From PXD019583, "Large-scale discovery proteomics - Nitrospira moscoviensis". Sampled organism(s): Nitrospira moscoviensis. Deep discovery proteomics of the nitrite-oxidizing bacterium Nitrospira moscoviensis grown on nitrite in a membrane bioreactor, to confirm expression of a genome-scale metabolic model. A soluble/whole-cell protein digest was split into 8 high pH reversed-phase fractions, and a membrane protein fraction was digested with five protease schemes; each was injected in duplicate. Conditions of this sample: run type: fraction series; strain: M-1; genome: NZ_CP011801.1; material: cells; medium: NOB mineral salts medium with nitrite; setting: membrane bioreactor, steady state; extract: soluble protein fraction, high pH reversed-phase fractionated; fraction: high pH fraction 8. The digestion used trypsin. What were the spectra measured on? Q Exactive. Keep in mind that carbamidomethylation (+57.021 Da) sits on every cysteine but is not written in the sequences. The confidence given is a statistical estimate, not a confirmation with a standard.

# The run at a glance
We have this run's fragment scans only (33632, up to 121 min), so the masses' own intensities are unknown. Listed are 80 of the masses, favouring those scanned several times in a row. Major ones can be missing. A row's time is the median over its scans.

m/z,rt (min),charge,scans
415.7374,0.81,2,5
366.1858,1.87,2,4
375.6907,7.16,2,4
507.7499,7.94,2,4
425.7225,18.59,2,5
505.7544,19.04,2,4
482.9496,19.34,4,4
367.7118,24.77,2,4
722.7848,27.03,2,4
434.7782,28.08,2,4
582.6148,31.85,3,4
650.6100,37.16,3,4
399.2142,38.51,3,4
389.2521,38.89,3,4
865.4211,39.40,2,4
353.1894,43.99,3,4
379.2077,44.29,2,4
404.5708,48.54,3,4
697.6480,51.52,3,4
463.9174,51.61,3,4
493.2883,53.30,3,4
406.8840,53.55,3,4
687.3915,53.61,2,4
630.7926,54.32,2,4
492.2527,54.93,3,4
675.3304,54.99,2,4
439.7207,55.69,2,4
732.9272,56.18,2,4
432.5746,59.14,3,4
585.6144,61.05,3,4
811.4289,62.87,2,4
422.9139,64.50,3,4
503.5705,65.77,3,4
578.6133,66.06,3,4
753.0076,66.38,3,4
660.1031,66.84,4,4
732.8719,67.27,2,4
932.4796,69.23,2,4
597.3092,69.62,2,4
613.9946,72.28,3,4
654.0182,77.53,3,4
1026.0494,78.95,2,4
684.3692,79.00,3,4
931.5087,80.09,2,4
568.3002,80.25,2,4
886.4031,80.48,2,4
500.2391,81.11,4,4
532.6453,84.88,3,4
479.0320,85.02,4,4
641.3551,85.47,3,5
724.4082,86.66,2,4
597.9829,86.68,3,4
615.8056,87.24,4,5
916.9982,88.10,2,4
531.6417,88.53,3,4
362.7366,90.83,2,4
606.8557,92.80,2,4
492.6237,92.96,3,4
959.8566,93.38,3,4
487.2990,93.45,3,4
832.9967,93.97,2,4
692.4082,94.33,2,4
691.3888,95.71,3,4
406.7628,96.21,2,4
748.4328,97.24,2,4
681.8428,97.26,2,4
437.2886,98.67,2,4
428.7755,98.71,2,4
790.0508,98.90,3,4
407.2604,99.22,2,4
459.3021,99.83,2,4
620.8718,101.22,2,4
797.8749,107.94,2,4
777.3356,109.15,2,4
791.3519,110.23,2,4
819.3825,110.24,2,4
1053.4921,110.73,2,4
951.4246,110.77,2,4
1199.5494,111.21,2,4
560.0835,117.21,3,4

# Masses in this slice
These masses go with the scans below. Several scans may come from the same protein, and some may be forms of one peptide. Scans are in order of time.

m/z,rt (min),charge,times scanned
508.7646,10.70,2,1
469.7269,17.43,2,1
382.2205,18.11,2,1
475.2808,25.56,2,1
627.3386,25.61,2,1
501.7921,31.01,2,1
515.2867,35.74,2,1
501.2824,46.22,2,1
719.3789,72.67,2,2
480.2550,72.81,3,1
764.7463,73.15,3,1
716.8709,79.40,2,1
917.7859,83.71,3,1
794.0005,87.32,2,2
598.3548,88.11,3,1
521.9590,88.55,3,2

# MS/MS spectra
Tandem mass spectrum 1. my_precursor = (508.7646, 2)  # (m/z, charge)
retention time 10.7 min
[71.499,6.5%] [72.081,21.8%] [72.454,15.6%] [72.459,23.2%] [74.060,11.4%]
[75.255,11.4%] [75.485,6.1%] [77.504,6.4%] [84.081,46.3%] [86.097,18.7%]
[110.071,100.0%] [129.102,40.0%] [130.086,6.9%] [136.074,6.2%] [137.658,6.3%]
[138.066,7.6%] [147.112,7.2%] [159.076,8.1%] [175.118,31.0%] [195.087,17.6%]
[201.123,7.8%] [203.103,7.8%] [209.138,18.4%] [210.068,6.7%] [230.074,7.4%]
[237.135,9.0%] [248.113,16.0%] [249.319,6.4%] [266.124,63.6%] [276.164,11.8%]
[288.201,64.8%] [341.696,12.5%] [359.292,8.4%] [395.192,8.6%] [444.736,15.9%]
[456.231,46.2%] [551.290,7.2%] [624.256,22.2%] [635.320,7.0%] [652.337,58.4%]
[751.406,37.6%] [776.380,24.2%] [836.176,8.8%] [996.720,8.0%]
Explained peaks: y1+ at 175.118, y4+ at 551.290, y5+ at 652.337, y6+ at 751.406, y7++ at 444.736, b3+ at 266.124, b3-H2O+ at 248.113, internal GH at 195.087, internal VT at 201.123, internal HV-CO at 209.138, internal HV at 237.135, imm. V at 72.081, imm. T at 74.060, imm. H at 110.071, imm. Y at 136.074
Likeliest peptide: AGHVTYNVR (confidence 99%)
Protein: EfeO-type cupredoxin-like domain-containing protein (NITMOv2_4116, A0A0K2GHR1)

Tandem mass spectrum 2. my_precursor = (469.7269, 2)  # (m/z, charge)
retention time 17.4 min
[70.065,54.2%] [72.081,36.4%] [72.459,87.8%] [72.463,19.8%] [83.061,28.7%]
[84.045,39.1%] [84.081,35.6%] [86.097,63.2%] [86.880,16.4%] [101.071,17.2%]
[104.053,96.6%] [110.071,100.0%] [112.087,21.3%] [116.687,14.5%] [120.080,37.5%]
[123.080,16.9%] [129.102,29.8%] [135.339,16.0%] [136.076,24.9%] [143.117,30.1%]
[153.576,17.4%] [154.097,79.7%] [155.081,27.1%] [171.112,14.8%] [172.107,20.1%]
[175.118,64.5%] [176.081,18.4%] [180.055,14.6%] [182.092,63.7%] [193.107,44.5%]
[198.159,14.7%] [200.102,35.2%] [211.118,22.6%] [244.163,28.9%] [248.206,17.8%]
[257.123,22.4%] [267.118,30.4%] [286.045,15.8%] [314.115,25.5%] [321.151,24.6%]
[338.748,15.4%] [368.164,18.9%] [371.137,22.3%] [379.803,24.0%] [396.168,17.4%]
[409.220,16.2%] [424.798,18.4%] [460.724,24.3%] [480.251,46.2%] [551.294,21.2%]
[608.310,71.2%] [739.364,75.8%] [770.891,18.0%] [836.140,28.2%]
Explained peaks: y1+ at 175.118, y3+ at 409.220, y4+ at 480.251, y5+ at 551.294, y6+ at 608.310, y7+ at 739.364, b2+ at 200.102, y2-NH3+ at 321.151, b2-H2O+ at 182.092, b3-NH3+ at 314.115, b4-NH3+ at 371.137, a1+ at 101.071, a2+ at 172.107, p-H2O++ at 460.724, imm. Q-NH3 at 84.045, imm. M at 104.053, imm. R-NH3 at 112.087, imm. Y at 136.076
Likeliest peptide: QAMGAAAYR (confidence 99%)
Protein: 3-oxoacyl-[acyl-carrier-protein] synthase 2 (fabF, A0A0K2G7X6)

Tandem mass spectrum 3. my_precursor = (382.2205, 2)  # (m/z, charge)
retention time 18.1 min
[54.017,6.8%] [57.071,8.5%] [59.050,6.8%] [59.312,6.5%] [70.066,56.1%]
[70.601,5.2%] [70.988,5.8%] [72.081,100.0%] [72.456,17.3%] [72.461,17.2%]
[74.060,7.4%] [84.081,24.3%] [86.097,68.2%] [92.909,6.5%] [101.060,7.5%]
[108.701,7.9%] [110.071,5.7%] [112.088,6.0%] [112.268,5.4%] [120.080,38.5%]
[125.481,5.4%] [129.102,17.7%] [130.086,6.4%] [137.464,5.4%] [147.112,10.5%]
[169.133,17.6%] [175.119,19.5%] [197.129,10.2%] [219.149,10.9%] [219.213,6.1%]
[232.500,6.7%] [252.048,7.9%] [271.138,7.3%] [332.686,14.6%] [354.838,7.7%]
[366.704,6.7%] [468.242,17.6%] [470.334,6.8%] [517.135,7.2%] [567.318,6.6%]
Explained peaks: y1+ at 147.112, y4+ at 468.242, y5+ at 567.318, y6++ at 332.686, b2+ at 197.129, y1-H2O+ at 129.102, y1-NH3+ at 130.086, a2+ at 169.133, imm. P at 70.066, imm. V at 72.081, imm. K-NH3 at 84.081, imm. F at 120.080
Likeliest peptide: VPVSSFK (confidence 98%)
Protein: 3-oxoacyl-[acyl-carrier-protein] synthase 2 (fabF, A0A0K2G7X6)

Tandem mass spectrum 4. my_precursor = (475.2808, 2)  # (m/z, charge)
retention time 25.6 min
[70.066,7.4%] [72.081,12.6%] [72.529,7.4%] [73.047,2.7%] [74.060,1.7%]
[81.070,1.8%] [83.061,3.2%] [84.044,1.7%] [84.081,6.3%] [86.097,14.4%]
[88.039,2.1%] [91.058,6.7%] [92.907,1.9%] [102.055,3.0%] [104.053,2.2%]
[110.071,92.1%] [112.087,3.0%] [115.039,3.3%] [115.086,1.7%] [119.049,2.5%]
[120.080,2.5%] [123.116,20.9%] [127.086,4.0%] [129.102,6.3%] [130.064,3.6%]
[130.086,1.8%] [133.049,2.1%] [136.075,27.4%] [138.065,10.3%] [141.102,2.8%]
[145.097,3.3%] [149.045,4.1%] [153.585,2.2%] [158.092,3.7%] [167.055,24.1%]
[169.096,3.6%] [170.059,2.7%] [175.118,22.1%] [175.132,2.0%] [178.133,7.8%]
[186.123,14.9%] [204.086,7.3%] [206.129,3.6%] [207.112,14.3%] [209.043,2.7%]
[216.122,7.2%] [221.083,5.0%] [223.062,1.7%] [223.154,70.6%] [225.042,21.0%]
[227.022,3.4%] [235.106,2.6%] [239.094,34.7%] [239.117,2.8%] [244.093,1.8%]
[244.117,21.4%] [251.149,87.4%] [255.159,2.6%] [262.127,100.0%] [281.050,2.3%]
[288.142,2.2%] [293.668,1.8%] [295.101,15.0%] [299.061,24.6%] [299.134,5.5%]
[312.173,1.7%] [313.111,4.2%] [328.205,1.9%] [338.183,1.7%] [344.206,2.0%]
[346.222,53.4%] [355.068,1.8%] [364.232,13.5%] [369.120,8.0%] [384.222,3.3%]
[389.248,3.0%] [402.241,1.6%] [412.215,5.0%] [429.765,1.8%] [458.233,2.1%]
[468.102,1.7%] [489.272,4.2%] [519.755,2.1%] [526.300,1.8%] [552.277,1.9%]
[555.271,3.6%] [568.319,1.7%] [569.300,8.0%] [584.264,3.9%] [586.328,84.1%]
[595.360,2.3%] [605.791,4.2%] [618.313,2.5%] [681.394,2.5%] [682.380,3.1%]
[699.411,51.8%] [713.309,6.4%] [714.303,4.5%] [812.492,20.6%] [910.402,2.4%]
Explained peaks: y1+ at 175.118, y4+ at 402.241, y5+ at 489.272, y6+ at 586.328, y6++ at 293.668, y7+ at 699.411, y8+ at 812.492, b2+ at 251.149, b3+ at 364.232, y1-NH3+ at 158.092, y6-H2O+ at 568.319, y6-NH3+ at 569.300, y7-H2O+ at 681.394, y7-NH3+ at 682.380, b3-H2O+ at 346.222, a2+ at 223.154, internal PSGG at 299.134, internal PSGGI at 412.215, imm. P at 70.066, imm. L/I at 86.097, imm. H at 110.071, imm. R-NH3 at 112.087
Likeliest peptide: HLIPSGGIR (confidence 99%)
Protein: Protein HflK (hflK, A0A0K2GI56)

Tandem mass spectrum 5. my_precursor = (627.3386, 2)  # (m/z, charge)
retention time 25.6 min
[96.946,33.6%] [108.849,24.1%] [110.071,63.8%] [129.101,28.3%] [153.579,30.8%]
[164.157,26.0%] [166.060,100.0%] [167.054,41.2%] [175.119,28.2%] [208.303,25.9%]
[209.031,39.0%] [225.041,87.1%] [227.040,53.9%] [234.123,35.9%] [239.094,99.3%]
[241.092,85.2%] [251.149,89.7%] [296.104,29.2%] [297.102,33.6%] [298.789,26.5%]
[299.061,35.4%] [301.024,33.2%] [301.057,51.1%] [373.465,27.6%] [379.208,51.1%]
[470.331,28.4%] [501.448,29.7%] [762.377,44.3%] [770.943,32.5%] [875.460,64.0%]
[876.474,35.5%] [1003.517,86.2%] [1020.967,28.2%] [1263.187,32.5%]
Explained peaks: y1+ at 175.119, y7+ at 762.377, y8+ at 875.460, y9+ at 1003.517, b2+ at 251.149, b3+ at 379.208, imm. H at 110.071
Likeliest peptide: IHQLAAQYPGR (confidence 90%)
Protein: Uncharacterized protein (NITMOv2_1731, A0A0K2GB05)

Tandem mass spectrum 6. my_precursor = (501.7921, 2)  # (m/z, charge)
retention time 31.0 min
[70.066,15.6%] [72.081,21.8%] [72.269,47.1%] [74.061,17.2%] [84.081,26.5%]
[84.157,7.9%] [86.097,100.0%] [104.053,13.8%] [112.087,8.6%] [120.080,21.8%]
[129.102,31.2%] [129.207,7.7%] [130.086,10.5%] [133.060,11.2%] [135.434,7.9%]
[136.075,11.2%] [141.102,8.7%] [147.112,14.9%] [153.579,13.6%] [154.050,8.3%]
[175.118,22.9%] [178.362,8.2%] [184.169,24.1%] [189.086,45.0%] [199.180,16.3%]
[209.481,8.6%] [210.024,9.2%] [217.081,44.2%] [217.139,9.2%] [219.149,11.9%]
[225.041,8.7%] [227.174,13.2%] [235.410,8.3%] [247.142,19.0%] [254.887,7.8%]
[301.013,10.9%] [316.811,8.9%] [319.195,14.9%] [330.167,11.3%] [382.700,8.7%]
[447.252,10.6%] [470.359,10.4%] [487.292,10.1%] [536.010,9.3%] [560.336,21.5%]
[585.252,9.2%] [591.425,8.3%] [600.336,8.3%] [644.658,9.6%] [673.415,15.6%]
Explained peaks: y1+ at 147.112, y3+ at 319.195, y4+ at 447.252, y5+ at 560.336, y6+ at 673.415, b2+ at 217.081, b3+ at 330.167, y1-H2O+ at 129.102, y1-NH3+ at 130.086, a2+ at 189.086, imm. T at 74.061, imm. K-NH3 at 84.081, imm. L/I at 86.097
Likeliest peptide: SEIILQATK (confidence 99%)
Protein: Cation efflux system protein CzcA (czcA, A0A0K2GHG2)

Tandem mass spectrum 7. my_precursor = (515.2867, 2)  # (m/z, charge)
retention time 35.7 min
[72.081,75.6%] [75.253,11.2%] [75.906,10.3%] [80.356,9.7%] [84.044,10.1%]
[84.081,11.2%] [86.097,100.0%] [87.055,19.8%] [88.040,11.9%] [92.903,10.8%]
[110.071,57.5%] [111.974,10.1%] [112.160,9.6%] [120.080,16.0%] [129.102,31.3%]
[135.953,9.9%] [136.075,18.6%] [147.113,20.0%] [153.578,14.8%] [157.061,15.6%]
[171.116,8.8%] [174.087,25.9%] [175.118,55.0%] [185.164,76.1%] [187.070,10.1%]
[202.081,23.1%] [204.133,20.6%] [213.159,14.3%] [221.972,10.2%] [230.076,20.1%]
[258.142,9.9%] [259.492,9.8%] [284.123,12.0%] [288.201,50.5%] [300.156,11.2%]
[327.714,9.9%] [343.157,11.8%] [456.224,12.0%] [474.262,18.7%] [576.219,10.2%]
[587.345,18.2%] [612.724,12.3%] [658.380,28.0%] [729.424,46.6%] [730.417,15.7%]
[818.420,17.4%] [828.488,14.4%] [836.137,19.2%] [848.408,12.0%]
Explained peaks: y1+ at 175.118, y2+ at 288.201, y4+ at 474.262, y5+ at 587.345, y6+ at 658.380, y7+ at 729.424, y8+ at 828.488, b2+ at 202.081, b3-NH3+ at 284.123, a1+ at 87.055, a2+ at 174.087, internal GE at 187.070, internal SVA at 258.142, internal IGE at 300.156, imm. V at 72.081, imm. E-H2O at 84.044, imm. L/I at 86.097
Likeliest peptide: NSVAAIGEIR (confidence 99%)
Protein: Cation efflux system protein CzcA (czcA, A0A0K2GHG2)

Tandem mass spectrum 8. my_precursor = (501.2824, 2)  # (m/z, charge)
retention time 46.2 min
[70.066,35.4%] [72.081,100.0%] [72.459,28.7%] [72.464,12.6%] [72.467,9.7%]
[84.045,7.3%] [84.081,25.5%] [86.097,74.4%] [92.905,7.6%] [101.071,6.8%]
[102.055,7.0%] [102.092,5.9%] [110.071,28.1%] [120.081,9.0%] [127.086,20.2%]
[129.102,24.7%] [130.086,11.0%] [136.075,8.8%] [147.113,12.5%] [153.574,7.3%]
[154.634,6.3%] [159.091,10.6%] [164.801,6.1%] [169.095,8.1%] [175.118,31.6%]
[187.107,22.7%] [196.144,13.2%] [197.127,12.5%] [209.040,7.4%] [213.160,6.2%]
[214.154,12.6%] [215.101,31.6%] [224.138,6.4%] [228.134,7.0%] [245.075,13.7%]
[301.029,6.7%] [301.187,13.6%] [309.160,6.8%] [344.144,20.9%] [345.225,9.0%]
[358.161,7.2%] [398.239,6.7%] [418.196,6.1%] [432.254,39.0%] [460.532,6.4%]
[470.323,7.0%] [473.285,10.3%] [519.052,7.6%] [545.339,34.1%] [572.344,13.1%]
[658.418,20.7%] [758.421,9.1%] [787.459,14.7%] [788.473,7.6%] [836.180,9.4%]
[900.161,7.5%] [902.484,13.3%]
Explained peaks: y1+ at 175.118, y3+ at 345.225, y4+ at 432.254, y5+ at 545.339, y6+ at 658.418, y7+ at 787.459, y8+ at 902.484, b2+ at 215.101, b3+ at 344.144, a2+ at 187.107, internal DE at 245.075, internal DEL at 358.161, imm. V at 72.081, imm. E-H2O at 84.045, imm. L/I at 86.097, imm. E at 102.055
Likeliest peptide: VDELISGIR (confidence 99%)
Protein: Cation efflux system protein CzcA (czcA, A0A0K2GHG2)

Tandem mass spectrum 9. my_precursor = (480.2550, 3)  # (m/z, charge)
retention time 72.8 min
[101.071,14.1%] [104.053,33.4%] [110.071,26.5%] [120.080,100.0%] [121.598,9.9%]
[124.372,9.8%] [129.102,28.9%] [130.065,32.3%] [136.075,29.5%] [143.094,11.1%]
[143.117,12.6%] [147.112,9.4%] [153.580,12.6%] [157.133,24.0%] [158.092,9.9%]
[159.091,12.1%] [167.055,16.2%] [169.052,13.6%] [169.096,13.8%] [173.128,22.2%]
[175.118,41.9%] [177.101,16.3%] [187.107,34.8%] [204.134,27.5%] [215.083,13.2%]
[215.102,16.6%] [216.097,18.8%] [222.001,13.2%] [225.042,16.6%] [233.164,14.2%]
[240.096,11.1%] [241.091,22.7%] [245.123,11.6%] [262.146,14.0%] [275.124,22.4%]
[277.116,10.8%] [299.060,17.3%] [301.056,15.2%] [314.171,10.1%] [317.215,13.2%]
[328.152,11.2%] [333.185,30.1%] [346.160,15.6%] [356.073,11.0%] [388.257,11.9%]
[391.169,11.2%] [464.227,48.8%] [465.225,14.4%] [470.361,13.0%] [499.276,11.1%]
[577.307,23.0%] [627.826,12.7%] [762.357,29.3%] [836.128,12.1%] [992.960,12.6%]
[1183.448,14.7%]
Explained peaks: y1+ at 175.118, y2+ at 262.146, y3+ at 333.185, y4+ at 464.227, y5+ at 577.307, b2+ at 187.107, y1-NH3+ at 158.092, y2-NH3+ at 245.123, b2-H2O+ at 169.096, imm. Q at 101.071, imm. M at 104.053, imm. F at 120.080
Likeliest peptide: VSQFAVASALMASR picked at isotope +1 (confidence 90%)
Protein: 3-oxoacyl-[acyl-carrier-protein] synthase 2 (fabF, A0A0K2G7X6)

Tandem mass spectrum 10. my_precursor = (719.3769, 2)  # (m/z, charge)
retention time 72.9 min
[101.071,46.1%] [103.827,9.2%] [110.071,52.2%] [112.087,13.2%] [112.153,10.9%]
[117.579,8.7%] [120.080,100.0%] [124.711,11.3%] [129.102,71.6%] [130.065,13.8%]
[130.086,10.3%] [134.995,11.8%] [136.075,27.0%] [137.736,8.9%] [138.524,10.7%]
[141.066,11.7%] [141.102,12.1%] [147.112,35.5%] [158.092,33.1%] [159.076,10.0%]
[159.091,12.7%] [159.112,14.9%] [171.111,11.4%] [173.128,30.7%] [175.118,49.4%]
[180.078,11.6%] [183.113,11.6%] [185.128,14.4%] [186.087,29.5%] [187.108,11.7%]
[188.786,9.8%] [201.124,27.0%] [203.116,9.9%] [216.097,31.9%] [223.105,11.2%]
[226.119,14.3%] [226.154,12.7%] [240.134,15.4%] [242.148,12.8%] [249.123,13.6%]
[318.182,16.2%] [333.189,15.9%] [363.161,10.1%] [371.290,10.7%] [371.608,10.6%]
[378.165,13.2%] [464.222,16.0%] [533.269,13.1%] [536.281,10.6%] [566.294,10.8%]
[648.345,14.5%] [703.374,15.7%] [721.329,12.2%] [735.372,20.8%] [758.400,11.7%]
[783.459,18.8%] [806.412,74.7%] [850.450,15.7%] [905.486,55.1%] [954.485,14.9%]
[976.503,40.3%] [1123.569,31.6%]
Explained peaks: y1+ at 175.118, y3+ at 333.189, y4+ at 464.222, y6+ at 648.345, y7+ at 735.372, y8+ at 806.412, y9+ at 905.486, y10+ at 976.503, y11+ at 1123.569, b2+ at 187.108, b5+ at 533.269, b7+ at 703.374, y1-NH3+ at 158.092, a2+ at 159.112, internal AVA at 242.148, internal FAV at 318.182, internal SQF at 363.161, imm. Q at 101.071, imm. R-NH3 at 112.087, imm. F at 120.080
Likeliest peptide: VSQFAVASALMASR (confidence 99%)
Protein: 3-oxoacyl-[acyl-carrier-protein] synthase 2 (fabF, A0A0K2G7X6)

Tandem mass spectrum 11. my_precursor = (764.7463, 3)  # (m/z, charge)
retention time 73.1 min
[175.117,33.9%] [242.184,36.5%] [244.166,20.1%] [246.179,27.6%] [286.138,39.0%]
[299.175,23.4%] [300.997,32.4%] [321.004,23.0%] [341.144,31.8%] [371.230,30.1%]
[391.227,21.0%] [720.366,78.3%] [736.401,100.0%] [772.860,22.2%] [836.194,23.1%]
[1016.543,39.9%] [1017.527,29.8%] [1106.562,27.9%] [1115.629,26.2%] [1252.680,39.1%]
Explained peaks: y2+ at 246.179, y9+ at 1016.543, y10+ at 1115.629, y11+ at 1252.680, b2+ at 242.184, b3+ at 371.230, internal VAD at 286.138
Likeliest peptide: IKESASYLFHVADIQETIVK picked at isotope +1 (confidence 90%)
Protein: Protein HflK (hflK, A0A0K2GI56)

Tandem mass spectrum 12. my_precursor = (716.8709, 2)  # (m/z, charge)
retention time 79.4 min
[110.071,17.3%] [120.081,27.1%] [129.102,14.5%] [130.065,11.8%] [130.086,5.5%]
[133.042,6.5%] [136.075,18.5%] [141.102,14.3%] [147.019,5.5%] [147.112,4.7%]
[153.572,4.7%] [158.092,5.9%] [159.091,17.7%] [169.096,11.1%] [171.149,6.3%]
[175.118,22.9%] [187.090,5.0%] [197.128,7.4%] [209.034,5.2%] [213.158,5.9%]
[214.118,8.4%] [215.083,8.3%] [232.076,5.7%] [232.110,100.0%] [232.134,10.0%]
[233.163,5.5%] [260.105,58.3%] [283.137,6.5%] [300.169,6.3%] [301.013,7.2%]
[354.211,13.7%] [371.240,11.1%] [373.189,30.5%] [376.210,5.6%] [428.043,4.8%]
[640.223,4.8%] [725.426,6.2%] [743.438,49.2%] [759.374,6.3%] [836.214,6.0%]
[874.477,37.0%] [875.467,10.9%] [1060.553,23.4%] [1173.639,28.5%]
Explained peaks: y1+ at 175.118, y3+ at 371.240, y7+ at 743.438, y8+ at 874.477, y9+ at 1060.553, y10+ at 1173.639, b2+ at 260.105, b3+ at 373.189, y1-NH3+ at 158.092, y3-NH3+ at 354.211, y7-H2O+ at 725.426, a1+ at 133.042, a2+ at 232.110, internal PV at 197.128, internal VL at 213.158, internal LW at 300.169, imm. W at 159.091
Likeliest peptide: CVLWMGTLTPVR (confidence 99%)
Protein: Uncharacterized protein (NITMOv2_1731, A0A0K2GB05)

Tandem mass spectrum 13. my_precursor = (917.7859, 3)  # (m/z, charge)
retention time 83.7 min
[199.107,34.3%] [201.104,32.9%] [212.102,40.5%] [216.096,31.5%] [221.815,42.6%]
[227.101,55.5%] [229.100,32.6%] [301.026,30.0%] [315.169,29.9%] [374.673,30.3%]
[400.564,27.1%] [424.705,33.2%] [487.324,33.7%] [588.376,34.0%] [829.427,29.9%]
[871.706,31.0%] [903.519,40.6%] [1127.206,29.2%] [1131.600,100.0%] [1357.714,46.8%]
Explained peaks: y5+ at 487.324, y6+ at 588.376, y9+ at 903.519, y11+ at 1131.600, y13+ at 1357.714
Likeliest peptide: YGTIQDSIAASASQPEPMESVTVAVAK picked at isotope +1 (confidence 60%)
Protein: Putative RND efflux system, membrane fusion protein (NITMOv2_0021, A0A0K2G6B4), if the peptide is right

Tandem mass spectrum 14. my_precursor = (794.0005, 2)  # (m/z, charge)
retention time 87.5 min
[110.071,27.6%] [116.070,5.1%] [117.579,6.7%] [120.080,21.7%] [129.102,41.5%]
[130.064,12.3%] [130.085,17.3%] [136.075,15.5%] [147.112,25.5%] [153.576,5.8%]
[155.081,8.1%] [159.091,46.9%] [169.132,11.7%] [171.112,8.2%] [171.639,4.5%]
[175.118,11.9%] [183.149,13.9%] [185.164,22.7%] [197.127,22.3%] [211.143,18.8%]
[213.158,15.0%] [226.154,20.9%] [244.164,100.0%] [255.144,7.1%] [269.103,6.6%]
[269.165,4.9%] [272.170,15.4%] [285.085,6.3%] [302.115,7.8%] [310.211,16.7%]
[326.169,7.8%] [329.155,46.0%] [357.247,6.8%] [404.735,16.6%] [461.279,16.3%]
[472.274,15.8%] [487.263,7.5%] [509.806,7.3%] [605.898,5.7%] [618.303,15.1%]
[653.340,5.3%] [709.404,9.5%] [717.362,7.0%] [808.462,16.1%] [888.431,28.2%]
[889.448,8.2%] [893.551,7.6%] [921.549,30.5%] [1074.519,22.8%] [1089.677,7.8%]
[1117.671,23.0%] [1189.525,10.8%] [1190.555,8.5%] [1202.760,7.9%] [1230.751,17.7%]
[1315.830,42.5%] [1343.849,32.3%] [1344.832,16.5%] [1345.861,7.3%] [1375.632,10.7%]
Explained peaks: y1+ at 147.112, y2+ at 244.164, y3+ at 357.247, b3+ at 329.155, b7+ at 709.404, b8+ at 808.462, b8++ at 404.735, b9+ at 921.549, b9++ at 461.279, b10++ at 509.806, b11+ at 1117.671, b12+ at 1230.751, b13+ at 1343.849, y1-H2O+ at 129.102, y1-NH3+ at 130.085, y2-H2O+ at 226.154, a9+ at 893.551, a11+ at 1089.677, a12+ at 1202.760, internal VLP at 310.211, internal DPI at 326.169
Likeliest peptide: RGDPIGLVLPVLLPK (confidence 99%)
Protein: Uncharacterized protein (NITMOv2_3355, A0A0K2GGJ7)

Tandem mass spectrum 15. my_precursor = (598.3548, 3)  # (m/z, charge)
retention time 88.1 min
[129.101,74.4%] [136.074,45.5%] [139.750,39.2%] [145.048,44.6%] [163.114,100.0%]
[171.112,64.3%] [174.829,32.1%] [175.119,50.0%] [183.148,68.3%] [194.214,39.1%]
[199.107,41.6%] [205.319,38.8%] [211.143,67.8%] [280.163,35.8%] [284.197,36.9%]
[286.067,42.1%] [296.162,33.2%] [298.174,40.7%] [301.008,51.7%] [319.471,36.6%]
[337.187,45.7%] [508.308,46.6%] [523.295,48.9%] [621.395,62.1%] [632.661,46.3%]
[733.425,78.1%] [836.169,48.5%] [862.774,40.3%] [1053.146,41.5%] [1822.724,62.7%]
Explained peaks: y4+ at 523.295, y6+ at 733.425, b2+ at 199.107, b3+ at 298.174, b5+ at 508.308, b6+ at 621.395, y1-H2O+ at 129.101, b3-H2O+ at 280.163, a2+ at 171.112
Likeliest peptide: PTVLPILQPTPIFTQK (confidence 90%)
Protein: Uncharacterized protein (NITMOv2_1731, A0A0K2GB05)

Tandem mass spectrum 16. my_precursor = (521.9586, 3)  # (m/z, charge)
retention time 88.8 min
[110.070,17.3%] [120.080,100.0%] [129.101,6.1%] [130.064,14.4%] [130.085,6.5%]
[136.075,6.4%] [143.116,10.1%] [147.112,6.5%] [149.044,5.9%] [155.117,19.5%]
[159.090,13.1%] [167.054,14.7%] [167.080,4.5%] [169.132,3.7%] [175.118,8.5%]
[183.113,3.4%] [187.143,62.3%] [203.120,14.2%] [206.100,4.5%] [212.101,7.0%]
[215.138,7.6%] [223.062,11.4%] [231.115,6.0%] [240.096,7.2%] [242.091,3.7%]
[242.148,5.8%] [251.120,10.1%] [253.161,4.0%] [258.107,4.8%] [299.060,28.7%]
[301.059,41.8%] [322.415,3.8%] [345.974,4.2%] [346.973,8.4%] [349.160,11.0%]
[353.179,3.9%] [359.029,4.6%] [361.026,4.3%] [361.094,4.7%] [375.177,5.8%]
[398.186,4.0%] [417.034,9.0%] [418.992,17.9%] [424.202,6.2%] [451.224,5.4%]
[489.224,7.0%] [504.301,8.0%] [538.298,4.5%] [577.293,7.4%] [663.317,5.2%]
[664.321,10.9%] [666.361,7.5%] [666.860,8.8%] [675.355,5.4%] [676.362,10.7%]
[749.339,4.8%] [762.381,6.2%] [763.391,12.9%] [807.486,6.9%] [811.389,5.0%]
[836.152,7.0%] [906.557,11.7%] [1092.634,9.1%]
Explained peaks: y1+ at 147.112, y4+ at 538.298, y6+ at 807.486, y7+ at 906.557, y8+ at 1092.634, b2+ at 215.138, y1-H2O+ at 129.101, y1-NH3+ at 130.085, y10-H2O++ at 666.361, y10-NH3++ at 666.860, a2+ at 187.143, imm. F at 120.080, imm. W at 159.090
Likeliest peptide: TLQEWVLRPFFK (confidence 99%)
Protein: Cation efflux system protein CzcA (czcA, A0A0K2GHG2)

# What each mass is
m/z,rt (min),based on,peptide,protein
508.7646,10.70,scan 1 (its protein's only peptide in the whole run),AGHVTYNVR,EfeO-type cupredoxin-like domain-containing protein (A0A0K2GHR1) (rests on one peptide)
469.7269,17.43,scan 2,QAMGAAAYR,fabF
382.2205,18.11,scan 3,VPVSSFK,fabF
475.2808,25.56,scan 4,HLIPSGGIR,hflK
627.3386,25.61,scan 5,IHQLAAQYPGR,Uncharacterized protein (A0A0K2GB05)
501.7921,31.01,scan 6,SEIILQATK,czcA
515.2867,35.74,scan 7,NSVAAIGEIR,czcA
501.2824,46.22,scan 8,VDELISGIR,czcA
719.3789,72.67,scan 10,VSQFAVASALMASR,fabF
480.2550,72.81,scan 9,VSQFAVASALMASR picked at isotope +1,fabF
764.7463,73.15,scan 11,IKESASYLFHVADIQETIVK picked at isotope +1,hflK
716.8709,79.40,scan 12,CVLWMGTLTPVR,Uncharacterized protein (A0A0K2GB05)
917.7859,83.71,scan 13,YGTIQDSIAASASQPEPMESVTVAVAK picked at isotope +1 (uncertain),"Putative RND efflux system, membrane fusion protein (A0A0K2G6B4), if the peptide is right"
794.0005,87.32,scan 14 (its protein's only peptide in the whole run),RGDPIGLVLPVLLPK,Uncharacterized protein (A0A0K2GGJ7) (rests on one peptide)
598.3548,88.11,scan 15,PTVLPILQPTPIFTQK,Uncharacterized protein (A0A0K2GB05)
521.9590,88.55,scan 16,TLQEWVLRPFFK,czcA

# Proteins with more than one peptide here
- Scans 2, 3, 9 and 10: 3 peptides of 3-oxoacyl-[acyl-carrier-protein] synthase 2 (fabF, A0A0K2G7X6). These scans cover residues 75-88 and 323-338 of its 496 residues.
- Scans 4 and 11: 2 peptides of Protein HflK (hflK, A0A0K2GI56). These scans cover residues 28-36 and 137-156 of its 343 residues.
- Scans 5, 12 and 15: 3 peptides of Uncharacterized protein (NITMOv2_1731, A0A0K2GB05). These scans cover residues 2-17, 133-143 and 206-217 of its 412 residues.
- Scans 6, 7, 8 and 16: 4 peptides of Cation efflux system protein CzcA (czcA, A0A0K2GHG2). These scans cover residues 166-177, 440-448, 673-681 and 781-790 of its 1044 residues.